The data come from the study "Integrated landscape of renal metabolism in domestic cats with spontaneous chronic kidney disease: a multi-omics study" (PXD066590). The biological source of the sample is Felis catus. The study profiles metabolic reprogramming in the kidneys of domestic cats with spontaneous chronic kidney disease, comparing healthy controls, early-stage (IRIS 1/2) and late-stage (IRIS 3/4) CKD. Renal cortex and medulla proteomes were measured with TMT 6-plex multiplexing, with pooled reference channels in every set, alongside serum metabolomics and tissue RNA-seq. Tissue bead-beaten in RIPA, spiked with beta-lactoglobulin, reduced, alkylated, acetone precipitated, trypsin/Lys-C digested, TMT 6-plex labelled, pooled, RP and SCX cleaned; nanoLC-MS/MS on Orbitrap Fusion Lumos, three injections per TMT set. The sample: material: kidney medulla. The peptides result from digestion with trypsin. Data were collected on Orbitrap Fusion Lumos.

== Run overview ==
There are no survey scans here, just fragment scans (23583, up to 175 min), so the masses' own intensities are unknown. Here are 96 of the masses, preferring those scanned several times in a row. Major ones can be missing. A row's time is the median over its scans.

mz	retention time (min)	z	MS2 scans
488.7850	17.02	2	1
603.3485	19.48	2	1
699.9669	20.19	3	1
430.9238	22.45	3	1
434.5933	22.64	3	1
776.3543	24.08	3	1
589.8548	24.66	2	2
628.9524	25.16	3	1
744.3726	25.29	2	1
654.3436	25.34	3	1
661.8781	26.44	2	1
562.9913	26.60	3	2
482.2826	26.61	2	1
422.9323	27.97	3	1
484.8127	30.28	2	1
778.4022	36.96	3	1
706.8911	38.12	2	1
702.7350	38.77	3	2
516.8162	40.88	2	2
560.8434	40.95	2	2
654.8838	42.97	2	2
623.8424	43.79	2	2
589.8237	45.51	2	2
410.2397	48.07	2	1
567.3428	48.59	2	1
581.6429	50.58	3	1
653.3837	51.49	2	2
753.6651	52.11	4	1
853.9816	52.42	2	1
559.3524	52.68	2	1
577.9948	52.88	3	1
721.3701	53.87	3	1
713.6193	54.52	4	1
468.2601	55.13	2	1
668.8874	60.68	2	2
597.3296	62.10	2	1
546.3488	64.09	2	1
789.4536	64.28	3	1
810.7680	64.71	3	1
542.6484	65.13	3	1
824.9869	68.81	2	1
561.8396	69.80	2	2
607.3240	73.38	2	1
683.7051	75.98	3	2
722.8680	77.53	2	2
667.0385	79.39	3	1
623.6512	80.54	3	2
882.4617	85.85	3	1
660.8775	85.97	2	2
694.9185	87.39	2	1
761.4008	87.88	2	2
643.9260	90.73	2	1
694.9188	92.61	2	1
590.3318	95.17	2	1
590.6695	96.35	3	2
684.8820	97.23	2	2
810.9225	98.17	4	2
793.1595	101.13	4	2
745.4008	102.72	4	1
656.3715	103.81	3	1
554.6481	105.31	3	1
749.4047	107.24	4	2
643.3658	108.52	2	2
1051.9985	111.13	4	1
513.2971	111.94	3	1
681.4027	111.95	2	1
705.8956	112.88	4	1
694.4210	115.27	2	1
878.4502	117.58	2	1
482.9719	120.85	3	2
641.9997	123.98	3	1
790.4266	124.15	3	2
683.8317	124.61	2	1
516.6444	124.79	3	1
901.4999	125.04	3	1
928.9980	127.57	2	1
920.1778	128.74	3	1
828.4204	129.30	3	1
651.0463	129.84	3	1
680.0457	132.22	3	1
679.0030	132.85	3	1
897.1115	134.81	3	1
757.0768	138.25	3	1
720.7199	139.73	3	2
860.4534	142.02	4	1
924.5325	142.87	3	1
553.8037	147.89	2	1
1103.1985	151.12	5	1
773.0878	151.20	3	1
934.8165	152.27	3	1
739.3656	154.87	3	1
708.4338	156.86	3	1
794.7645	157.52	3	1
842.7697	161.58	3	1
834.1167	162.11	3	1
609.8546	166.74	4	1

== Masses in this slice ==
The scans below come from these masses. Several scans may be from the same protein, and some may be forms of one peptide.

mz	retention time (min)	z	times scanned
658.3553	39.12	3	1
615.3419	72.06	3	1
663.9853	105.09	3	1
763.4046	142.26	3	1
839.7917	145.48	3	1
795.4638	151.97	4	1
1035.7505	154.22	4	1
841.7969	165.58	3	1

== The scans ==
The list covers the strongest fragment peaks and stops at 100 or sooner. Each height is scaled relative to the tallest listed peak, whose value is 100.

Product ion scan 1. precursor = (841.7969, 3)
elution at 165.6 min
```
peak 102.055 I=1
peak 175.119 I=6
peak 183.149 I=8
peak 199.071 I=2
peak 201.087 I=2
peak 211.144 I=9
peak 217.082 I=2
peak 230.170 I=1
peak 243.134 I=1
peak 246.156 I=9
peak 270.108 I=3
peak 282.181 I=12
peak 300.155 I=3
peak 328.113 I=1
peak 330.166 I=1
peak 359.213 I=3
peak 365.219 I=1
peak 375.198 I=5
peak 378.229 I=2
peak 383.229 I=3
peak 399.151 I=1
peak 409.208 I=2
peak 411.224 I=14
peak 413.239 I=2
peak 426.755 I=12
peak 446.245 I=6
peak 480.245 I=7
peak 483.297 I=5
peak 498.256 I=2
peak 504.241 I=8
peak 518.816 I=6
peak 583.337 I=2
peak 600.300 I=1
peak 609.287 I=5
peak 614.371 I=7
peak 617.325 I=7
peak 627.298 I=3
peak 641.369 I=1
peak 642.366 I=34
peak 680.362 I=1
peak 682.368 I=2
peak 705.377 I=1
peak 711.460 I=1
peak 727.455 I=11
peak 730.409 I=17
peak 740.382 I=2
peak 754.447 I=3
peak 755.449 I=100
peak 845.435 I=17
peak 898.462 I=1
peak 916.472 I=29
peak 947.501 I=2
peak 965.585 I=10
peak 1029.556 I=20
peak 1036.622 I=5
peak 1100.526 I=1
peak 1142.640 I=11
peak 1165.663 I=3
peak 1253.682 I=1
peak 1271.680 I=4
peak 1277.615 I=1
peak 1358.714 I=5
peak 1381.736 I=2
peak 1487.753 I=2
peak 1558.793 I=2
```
Explained peaks:
| m/z | ion |
|---|---|
| 175.119 | y1 |
| 246.156 | y2 |
| 375.198 | y3 |
| 504.241 | y4 |
| 617.325 | y5 |
| 730.409 | y6 |
| 845.435 | y7 |
| 916.472 | y8 |
| 1029.556 | y9 |
| 1142.640 | y10 |
| 1271.680 | y11 |
| 1358.714 | y12 |
| 1487.753 | y13 |
| 1558.793 | y14 |
| 359.213 | b1 |
| 446.245 | b2 |
| 642.366 | b4 |
| 755.449 | b5 |
| 965.585 | b7 |
| 1036.622 | b8 |
| 1165.663 | b9 |
| 1381.736 | b11 |
| 600.300 | y5-NH3 |
| 898.462 | y8-H2O |
| 1253.682 | y11-H2O |
| 614.371 | a4 |
| 727.455 | a5 |
| 183.149 | IP-CO internal |
| 199.071 | ES-H2O internal |
| 201.087 | AE internal |
| 211.144 | IP internal |
| 217.082 | ES internal |
| 243.134 | EL internal |
| 282.181 | PLA internal |
| 300.155 | LAD internal |
| 330.166 | SEL internal |
| 411.224 | PLAE internal |
| 413.239 | LLAD internal |
| 498.256 | PLAES internal |
| 627.298 | PLAESE internal |
| 102.055 | immonium E |
| 230.170 | whole tag |
Candidate: [TMT6plex]-ESPVIPLAESELLADILEEAR, probability 0.99
From: Trans-1,2-dihydrobenzene-1,2-diol dehydrogenase (BAX, A0ABI7Y8B6)

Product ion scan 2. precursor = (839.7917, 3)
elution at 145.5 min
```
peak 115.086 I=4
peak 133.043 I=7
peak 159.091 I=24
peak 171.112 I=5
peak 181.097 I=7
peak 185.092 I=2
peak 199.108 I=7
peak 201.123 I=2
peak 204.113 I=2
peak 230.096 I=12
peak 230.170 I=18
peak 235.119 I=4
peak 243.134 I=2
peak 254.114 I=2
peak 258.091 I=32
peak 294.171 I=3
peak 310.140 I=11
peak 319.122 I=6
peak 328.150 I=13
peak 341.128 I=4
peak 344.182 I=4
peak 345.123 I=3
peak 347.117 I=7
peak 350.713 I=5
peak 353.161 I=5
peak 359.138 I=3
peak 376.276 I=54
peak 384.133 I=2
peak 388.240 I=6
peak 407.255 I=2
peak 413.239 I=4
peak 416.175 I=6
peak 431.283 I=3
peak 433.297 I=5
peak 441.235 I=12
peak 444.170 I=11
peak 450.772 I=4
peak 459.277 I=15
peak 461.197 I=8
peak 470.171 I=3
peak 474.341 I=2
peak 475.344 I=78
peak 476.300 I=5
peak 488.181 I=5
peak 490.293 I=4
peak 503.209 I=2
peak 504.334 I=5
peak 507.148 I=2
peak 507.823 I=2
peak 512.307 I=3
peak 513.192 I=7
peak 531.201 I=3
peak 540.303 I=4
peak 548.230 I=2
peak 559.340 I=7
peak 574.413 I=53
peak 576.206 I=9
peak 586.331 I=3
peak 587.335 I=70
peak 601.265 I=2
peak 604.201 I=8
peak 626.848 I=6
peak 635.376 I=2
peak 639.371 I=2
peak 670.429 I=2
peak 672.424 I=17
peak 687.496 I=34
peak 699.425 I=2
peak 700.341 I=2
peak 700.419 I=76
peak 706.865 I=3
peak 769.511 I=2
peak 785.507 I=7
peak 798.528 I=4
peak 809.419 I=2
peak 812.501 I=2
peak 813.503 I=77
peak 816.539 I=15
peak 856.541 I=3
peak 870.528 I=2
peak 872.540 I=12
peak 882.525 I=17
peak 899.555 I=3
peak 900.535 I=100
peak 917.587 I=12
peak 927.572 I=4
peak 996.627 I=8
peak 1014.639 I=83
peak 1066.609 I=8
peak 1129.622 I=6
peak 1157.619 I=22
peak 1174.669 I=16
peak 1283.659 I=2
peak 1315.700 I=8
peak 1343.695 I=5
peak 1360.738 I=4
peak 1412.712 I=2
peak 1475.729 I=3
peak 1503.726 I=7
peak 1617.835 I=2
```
Explained peaks:
| m/z | ion |
|---|---|
| 376.276 | y1 |
| 475.344 | y2 |
| 574.413 | y3 |
| 687.496 | y4 |
| 816.539 | y5 |
| 917.587 | y6 |
| 1014.639 | y7 |
| 507.823 | y7++ |
| 1174.669 | y8 |
| 1360.738 | y9 |
| 1617.835 | y11 |
| 809.419 | y11++ |
| 388.240 | b2 |
| 459.277 | b3 |
| 587.335 | b4 |
| 700.419 | b5 |
| 813.503 | b6 |
| 900.535 | b7 |
| 1157.619 | b9 |
| 1343.695 | b10 |
| 1503.726 | b11 |
| 798.528 | y5-H2O |
| 996.627 | y7-H2O |
| 882.525 | b7-H2O |
| 431.283 | a3 |
| 559.340 | a4 |
| 672.424 | a5 |
| 785.507 | a6 |
| 872.540 | a7 |
| 1129.622 | a9 |
| 1315.700 | a10 |
| 1475.729 | a11 |
| 171.112 | PT-CO internal |
| 181.097 | PT-H2O internal |
| 185.092 | SP internal |
| 199.108 | PT internal |
| 201.123 | LS internal |
| 230.096 | PC[Carbamidomethyl]-CO internal |
| 243.134 | EL internal |
| 258.091 | PC[Carbamidomethyl] internal |
| 310.140 | PTE-H2O internal |
| 319.122 | C[Carbamidomethyl]W-CO internal |
| 328.150 | PTE internal |
| 341.128 | C[Carbamidomethyl]PT-H2O internal |
| 344.182 | TEL internal |
| 345.123 | SPC[Carbamidomethyl] internal |
| 347.117 | C[Carbamidomethyl]W internal |
| 359.138 | C[Carbamidomethyl]PT internal |
| 441.235 | PTEL internal |
| 444.170 | PC[Carbamidomethyl]W internal |
| 488.181 | C[Carbamidomethyl]PTE internal |
| 507.148 | C[Carbamidomethyl]WC[Carbamidomethyl] internal |
| 531.201 | SPC[Carbamidomethyl]W internal |
| 540.303 | PTELV internal |
| 604.201 | PC[Carbamidomethyl]WC[Carbamidomethyl] internal |
| 639.371 | PTELVV internal |
| 133.043 | immonium C(cam) |
| 159.091 | immonium W |
| 230.170 | whole tag |
Candidate: [TMT6plex]-GTAQILSPC[Carbamidomethyl]WC[Carbamidomethyl]PTELVVK[TMT6plex], probability 0.99
From: Trans-1,2-dihydrobenzene-1,2-diol dehydrogenase (BAX, A0ABI7Y8B6)

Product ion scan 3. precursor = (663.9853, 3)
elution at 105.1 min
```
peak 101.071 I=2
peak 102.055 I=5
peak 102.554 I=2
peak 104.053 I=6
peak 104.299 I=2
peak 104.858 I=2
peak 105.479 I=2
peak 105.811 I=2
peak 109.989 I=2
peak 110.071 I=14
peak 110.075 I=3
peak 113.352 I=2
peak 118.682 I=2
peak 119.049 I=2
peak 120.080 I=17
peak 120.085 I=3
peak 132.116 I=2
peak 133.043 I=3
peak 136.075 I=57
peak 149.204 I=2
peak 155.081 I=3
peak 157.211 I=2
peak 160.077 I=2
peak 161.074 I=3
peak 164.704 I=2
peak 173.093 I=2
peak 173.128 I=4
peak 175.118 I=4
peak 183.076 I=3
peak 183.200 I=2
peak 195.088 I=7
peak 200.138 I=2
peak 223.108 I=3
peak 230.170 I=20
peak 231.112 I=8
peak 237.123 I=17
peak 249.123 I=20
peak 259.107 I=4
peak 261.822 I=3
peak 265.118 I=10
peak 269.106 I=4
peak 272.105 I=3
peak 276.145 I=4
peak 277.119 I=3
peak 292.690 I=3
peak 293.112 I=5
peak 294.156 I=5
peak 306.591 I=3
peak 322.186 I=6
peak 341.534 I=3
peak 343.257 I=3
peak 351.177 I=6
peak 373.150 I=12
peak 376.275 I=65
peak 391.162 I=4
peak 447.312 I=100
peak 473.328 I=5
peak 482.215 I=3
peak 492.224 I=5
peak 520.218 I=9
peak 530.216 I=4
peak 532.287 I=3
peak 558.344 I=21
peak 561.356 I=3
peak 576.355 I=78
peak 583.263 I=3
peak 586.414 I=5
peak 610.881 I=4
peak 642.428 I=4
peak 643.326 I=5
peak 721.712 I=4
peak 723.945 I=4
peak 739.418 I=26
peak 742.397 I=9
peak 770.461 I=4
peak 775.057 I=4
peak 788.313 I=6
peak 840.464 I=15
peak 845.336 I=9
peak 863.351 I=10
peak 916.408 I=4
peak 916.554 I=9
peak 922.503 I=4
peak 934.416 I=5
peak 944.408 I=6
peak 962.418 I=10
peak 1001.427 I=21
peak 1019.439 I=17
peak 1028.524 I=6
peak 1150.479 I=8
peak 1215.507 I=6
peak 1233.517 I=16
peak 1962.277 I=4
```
Explained peaks:
| m/z | ion |
|---|---|
| 376.275 | y1 |
| 447.312 | y2 |
| 576.355 | y3 |
| 739.418 | y4 |
| 840.464 | y5 |
| 1028.524 | y7 |
| 277.119 | b2 |
| 391.162 | b3 |
| 863.351 | b7 |
| 962.418 | b8 |
| 1019.439 | b9 |
| 1150.479 | b10 |
| 558.344 | y3-H2O |
| 259.107 | b2-H2O |
| 373.150 | b3-H2O |
| 520.218 | b4-H2O |
| 788.313 | b6-H2O |
| 845.336 | b7-H2O |
| 944.408 | b8-H2O |
| 1001.427 | b9-H2O |
| 1233.517 | b11-H2O |
| 102.055 | a1 |
| 249.123 | a2 |
| 195.088 | HG internal |
| 237.123 | TY-CO internal |
| 265.118 | TY internal |
| 269.106 | MH internal |
| 293.112 | YE internal |
| 294.156 | HGV internal |
| 351.177 | HGVG internal |
| 530.216 | NFMH internal |
| 104.053 | immonium M |
| 110.071 | immonium H |
| 120.080 | immonium F |
| 136.075 | immonium Y |
| 230.170 | whole tag |
Candidate: EFNFMHGVGMTYEAK[TMT6plex], probability 0.99
From: Trans-1,2-dihydrobenzene-1,2-diol dehydrogenase (BAX, A0ABI7Y8B6)

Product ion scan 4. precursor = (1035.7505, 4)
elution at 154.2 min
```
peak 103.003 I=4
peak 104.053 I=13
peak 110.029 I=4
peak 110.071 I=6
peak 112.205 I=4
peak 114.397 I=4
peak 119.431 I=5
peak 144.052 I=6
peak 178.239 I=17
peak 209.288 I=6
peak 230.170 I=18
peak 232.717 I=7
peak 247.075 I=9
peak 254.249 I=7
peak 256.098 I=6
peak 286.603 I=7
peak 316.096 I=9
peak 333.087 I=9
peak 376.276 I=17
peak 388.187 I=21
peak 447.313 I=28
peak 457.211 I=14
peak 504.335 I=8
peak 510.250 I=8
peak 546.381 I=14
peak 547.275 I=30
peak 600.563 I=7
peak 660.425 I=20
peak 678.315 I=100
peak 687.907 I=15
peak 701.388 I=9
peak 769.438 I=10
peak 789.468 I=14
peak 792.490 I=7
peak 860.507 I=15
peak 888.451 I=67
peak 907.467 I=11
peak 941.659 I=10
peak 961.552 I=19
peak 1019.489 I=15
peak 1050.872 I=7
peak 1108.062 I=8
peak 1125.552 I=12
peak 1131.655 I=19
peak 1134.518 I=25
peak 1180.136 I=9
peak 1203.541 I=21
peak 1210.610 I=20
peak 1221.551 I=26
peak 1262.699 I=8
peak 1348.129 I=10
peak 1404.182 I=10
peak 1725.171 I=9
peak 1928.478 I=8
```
Explained peaks:
| m/z | ion |
|---|---|
| 376.276 | y1 |
| 447.313 | y2 |
| 546.381 | y3 |
| 660.425 | y4 |
| 789.468 | y5 |
| 860.507 | y6 |
| 961.552 | y7 |
| 1131.655 | y9 |
| 1262.699 | y10 |
| 907.467 | y14++ |
| 547.275 | b3 |
| 678.315 | b4 |
| 888.451 | b6 |
| 1019.489 | b7 |
| 1134.518 | b8 |
| 1221.551 | b9 |
| 1203.541 | b9-H2O |
| 247.075 | MD internal |
| 333.087 | C[Carbamidomethyl]DG internal |
| 457.211 | PLMD internal |
| 104.053 | immonium M |
| 110.071 | immonium H |
| 230.170 | whole tag |
Candidate: [TMT6plex]-MGEMPLMDSILC[Carbamidomethyl]DGLTDAFHNYHMGITAENVAK[TMT6plex], probability 0.99
From: Acetyl-CoA acetyltransferase 2 (HMGCLL1, A0ABI7Z4M2)

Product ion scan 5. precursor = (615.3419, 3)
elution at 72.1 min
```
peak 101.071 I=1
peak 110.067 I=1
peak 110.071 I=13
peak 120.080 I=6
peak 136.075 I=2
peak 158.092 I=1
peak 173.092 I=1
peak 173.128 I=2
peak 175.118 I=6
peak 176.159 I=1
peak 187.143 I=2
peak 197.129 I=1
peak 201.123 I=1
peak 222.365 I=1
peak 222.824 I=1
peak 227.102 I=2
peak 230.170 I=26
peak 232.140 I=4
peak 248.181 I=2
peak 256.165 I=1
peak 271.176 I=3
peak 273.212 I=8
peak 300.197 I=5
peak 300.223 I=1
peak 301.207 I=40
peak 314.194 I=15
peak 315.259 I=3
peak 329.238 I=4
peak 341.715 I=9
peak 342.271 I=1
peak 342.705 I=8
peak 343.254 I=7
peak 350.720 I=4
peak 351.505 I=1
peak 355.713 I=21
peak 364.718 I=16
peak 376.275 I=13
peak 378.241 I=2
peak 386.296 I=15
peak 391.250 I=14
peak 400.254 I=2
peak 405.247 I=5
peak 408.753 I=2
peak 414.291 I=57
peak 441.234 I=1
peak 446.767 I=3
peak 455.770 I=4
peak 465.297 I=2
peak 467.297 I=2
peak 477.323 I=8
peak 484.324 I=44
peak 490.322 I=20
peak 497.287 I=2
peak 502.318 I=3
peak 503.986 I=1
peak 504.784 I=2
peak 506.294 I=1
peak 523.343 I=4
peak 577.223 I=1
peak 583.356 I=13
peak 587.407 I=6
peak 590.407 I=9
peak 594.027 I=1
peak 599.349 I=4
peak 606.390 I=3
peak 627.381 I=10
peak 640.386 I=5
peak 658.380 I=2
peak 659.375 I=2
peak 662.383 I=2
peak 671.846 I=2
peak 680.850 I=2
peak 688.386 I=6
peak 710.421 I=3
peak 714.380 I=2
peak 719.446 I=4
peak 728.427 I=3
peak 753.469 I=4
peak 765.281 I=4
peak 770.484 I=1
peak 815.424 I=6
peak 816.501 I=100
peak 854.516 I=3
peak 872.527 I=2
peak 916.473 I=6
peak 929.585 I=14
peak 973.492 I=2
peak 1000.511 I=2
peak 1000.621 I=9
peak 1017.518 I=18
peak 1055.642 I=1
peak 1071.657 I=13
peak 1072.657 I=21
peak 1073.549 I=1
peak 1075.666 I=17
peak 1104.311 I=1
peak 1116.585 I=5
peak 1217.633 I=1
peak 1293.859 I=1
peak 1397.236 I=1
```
Explained peaks:
| m/z | ion |
|---|---|
| 175.118 | y1 |
| 484.324 | y4 |
| 599.349 | y5 |
| 714.380 | y6 |
| 815.424 | y7 |
| 916.473 | y8 |
| 1017.518 | y9 |
| 1116.585 | y10 |
| 1217.633 | y11 |
| 343.254 | b1 |
| 490.322 | b2 |
| 627.381 | b3 |
| 314.194 | b3++ |
| 728.427 | b4 |
| 364.718 | b4++ |
| 680.850 | b10++ |
| 158.092 | y1-NH3 |
| 271.176 | y2-NH3 |
| 467.297 | y4-NH3 |
| 710.421 | b4-H2O |
| 355.713 | b4-H2O++ |
| 405.247 | b5-H2O++ |
| 455.770 | b6-H2O++ |
| 506.294 | b7-H2O++ |
| 671.846 | b10-H2O++ |
| 315.259 | a1 |
| 110.071 | immonium H |
| 120.080 | immonium F |
| 230.170 | whole tag |
Candidate: [TMT6plex]-IFHTVTTTDDPVIR, probability 0.99
From: Eukaryotic translation initiation factor 3 subunit D (EIF3D, A0ABI8AAD7)

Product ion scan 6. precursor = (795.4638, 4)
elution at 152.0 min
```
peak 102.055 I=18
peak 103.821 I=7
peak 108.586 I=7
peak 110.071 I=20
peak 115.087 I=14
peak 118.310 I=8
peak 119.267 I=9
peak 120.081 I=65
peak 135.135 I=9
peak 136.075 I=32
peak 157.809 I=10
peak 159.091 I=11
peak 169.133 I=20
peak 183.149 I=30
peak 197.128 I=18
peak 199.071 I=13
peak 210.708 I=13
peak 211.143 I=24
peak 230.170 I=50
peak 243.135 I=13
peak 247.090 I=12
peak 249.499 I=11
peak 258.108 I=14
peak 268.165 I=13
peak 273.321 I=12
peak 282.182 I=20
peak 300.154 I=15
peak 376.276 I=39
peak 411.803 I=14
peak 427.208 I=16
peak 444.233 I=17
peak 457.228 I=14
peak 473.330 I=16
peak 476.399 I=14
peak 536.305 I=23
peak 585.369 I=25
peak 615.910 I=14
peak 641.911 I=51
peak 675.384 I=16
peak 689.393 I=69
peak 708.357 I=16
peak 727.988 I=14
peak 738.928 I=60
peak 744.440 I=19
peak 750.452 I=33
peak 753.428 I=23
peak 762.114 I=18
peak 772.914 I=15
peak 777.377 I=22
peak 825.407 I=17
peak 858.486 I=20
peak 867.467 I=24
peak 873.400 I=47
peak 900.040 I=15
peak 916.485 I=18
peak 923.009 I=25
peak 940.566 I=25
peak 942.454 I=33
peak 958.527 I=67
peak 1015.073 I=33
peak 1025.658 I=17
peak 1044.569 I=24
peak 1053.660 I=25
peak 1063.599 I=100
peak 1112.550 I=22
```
Explained peaks:
| m/z | ion |
|---|---|
| 376.276 | y1 |
| 750.452 | y11++ |
| 858.486 | y13++ |
| 923.009 | y14++ |
| 958.527 | y15++ |
| 1015.073 | y16++ |
| 1063.599 | y17++ |
| 744.440 | b5 |
| 940.566 | b7 |
| 1053.660 | b8 |
| 1025.658 | a8 |
| 282.182 | PLA internal |
| 300.154 | LAD internal |
| 102.055 | immonium E |
| 230.170 | whole tag |
Candidate: GLK[TMT6plex]ESPVIPLAESELLADILEEARK[TMT6plex], probability 0.90
From: Trans-1,2-dihydrobenzene-1,2-diol dehydrogenase (BAX, A0ABI7Y8B6)

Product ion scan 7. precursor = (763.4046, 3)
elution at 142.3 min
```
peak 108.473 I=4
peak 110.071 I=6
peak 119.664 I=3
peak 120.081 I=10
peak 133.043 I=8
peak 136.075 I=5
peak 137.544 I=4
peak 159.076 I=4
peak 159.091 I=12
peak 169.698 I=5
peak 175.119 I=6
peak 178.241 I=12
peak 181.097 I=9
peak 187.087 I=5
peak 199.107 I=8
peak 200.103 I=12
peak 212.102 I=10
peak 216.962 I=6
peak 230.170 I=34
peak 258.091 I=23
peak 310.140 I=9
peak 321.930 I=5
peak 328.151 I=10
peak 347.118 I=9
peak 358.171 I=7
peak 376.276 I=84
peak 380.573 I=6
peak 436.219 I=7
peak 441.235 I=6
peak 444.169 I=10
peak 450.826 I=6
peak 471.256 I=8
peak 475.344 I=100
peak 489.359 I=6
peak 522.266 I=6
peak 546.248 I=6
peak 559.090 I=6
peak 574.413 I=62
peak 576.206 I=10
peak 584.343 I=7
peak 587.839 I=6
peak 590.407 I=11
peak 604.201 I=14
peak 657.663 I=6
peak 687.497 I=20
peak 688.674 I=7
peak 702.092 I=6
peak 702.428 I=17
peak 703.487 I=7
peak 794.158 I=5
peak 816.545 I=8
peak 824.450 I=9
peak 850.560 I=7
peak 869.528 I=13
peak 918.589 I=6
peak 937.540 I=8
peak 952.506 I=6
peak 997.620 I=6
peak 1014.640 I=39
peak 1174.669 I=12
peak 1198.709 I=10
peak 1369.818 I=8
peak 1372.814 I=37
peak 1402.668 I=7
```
Compared with scan 2, the neutral mass is about 229.16 Da lighter. Shared peaks include that scan's y1, y2, y3, y4, y5, y7 and y8. Shifted by that mass: that scan's b2 to 159.076, b4 to 358.171, b5 to 471.256, b6 to 584.343.
Explained peaks:
| m/z | ion |
|---|---|
| 376.276 | y1 |
| 475.344 | y2 |
| 574.413 | y3 |
| 687.497 | y4 |
| 816.545 | y5 |
| 1014.640 | y7 |
| 1174.669 | y8 |
| 587.839 | y8++ |
| 159.076 | b2 |
| 358.171 | b4 |
| 471.256 | b5 |
| 584.343 | b6 |
| 997.620 | y7-NH3 |
| 212.102 | b3-H2O |
| 181.097 | PT-H2O internal |
| 199.107 | PT internal |
| 200.103 | AQ internal |
| 258.091 | PC[Carbamidomethyl] internal |
| 310.140 | PTE-H2O internal |
| 328.151 | PTE internal |
| 347.118 | C[Carbamidomethyl]W internal |
| 441.235 | PTEL internal |
| 444.169 | PC[Carbamidomethyl]W internal |
| 604.201 | PC[Carbamidomethyl]WC[Carbamidomethyl] internal |
| 133.043 | immonium C(cam) |
| 159.091 | immonium W |
| 230.170 | whole tag |
Candidate: GTAQILSPC[Carbamidomethyl]WC[Carbamidomethyl]PTELVVK[TMT6plex], probability 0.99
From: Trans-1,2-dihydrobenzene-1,2-diol dehydrogenase (BAX, A0ABI7Y8B6)

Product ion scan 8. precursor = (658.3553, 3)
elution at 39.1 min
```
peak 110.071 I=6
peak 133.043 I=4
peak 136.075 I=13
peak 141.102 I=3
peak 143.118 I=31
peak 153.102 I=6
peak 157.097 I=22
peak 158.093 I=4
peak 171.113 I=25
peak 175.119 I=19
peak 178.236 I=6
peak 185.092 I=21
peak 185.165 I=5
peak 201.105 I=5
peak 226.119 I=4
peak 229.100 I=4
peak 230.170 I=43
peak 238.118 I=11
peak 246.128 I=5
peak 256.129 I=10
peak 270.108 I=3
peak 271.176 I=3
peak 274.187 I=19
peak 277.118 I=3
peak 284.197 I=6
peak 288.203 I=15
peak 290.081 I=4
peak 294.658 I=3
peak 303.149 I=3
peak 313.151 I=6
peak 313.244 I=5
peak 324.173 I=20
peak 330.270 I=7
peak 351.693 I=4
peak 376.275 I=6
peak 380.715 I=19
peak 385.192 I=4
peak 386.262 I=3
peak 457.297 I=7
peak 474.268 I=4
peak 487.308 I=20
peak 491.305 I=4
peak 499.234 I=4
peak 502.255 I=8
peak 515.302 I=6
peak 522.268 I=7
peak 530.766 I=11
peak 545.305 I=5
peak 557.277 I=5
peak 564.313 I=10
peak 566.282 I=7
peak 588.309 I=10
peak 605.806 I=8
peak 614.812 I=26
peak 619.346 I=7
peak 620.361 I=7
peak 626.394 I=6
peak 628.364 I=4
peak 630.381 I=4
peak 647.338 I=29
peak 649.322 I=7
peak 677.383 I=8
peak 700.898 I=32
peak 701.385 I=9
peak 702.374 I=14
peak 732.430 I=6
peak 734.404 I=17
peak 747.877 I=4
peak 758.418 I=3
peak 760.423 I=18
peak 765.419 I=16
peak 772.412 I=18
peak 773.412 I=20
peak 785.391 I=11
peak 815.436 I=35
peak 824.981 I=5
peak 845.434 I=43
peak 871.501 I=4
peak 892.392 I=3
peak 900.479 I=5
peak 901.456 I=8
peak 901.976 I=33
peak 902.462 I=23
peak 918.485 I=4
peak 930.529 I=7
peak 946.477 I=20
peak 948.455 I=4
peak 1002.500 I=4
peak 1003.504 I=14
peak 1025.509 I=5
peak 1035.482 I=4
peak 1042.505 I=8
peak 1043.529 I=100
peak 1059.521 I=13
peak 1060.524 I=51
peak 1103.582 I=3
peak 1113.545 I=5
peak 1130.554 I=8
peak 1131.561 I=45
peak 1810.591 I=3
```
Explained peaks:
| m/z | ion |
|---|---|
| 175.119 | y1 |
| 274.187 | y2 |
| 474.268 | y4 |
| 545.305 | y5 |
| 758.418 | y7 |
| 815.436 | y8 |
| 946.477 | y9 |
| 1043.529 | y10 |
| 522.268 | y10++ |
| 700.898 | y11++ |
| 765.419 | y12++ |
| 845.434 | y13++ |
| 901.976 | y14++ |
| 171.113 | b2 |
| 284.197 | b3 |
| 930.529 | b6 |
| 158.093 | y1-NH3 |
| 1025.509 | y10-H2O |
| 153.102 | b2-H2O |
| 143.118 | a2 |
| 385.192 | PMGV internal |
| 499.234 | PMGVN internal |
| 647.338 | C[Carbamidomethyl]EK[TMT6plex] internal |
| 760.423 | LC[Carbamidomethyl]EK[TMT6plex] internal |
| 133.043 | immonium C(cam) |
| 230.170 | whole tag |
Candidate: AVLC[Carbamidomethyl]EK[TMT6plex]PMGVNAAEVR, probability 0.99
From: Trans-1,2-dihydrobenzene-1,2-diol dehydrogenase (BAX, A0ABI7Y8B6)

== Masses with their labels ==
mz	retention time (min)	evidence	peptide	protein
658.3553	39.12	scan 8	AVLC[Carbamidomethyl]EK[TMT6plex]PMGVNAAEVR	BAX
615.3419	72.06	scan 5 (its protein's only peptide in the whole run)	[TMT6plex]-IFHTVTTTDDPVIR	EIF3D (rests on one peptide)
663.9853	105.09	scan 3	EFNFMHGVGMTYEAK[TMT6plex]	BAX
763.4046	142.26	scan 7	GTAQILSPC[Carbamidomethyl]WC[Carbamidomethyl]PTELVVK[TMT6plex]	BAX
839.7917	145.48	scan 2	[TMT6plex]-GTAQILSPC[Carbamidomethyl]WC[Carbamidomethyl]PTELVVK[TMT6plex]	BAX
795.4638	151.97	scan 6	GLK[TMT6plex]ESPVIPLAESELLADILEEARK[TMT6plex]	BAX
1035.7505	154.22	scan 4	[TMT6plex]-MGEMPLMDSILC[Carbamidomethyl]DGLTDAFHNYHMGITAENVAK[TMT6plex]	HMGCLL1
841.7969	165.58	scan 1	[TMT6plex]-ESPVIPLAESELLADILEEAR	BAX

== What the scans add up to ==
- Scans 1, 2, 3, 6, 7 and 8: 5 peptides of Trans-1,2-dihydrobenzene-1,2-diol dehydrogenase (BAX, A0ABI7Y8B6). These scans cover residues 92-107, 245-262, 277-291 and 300-324 of its 335 residues.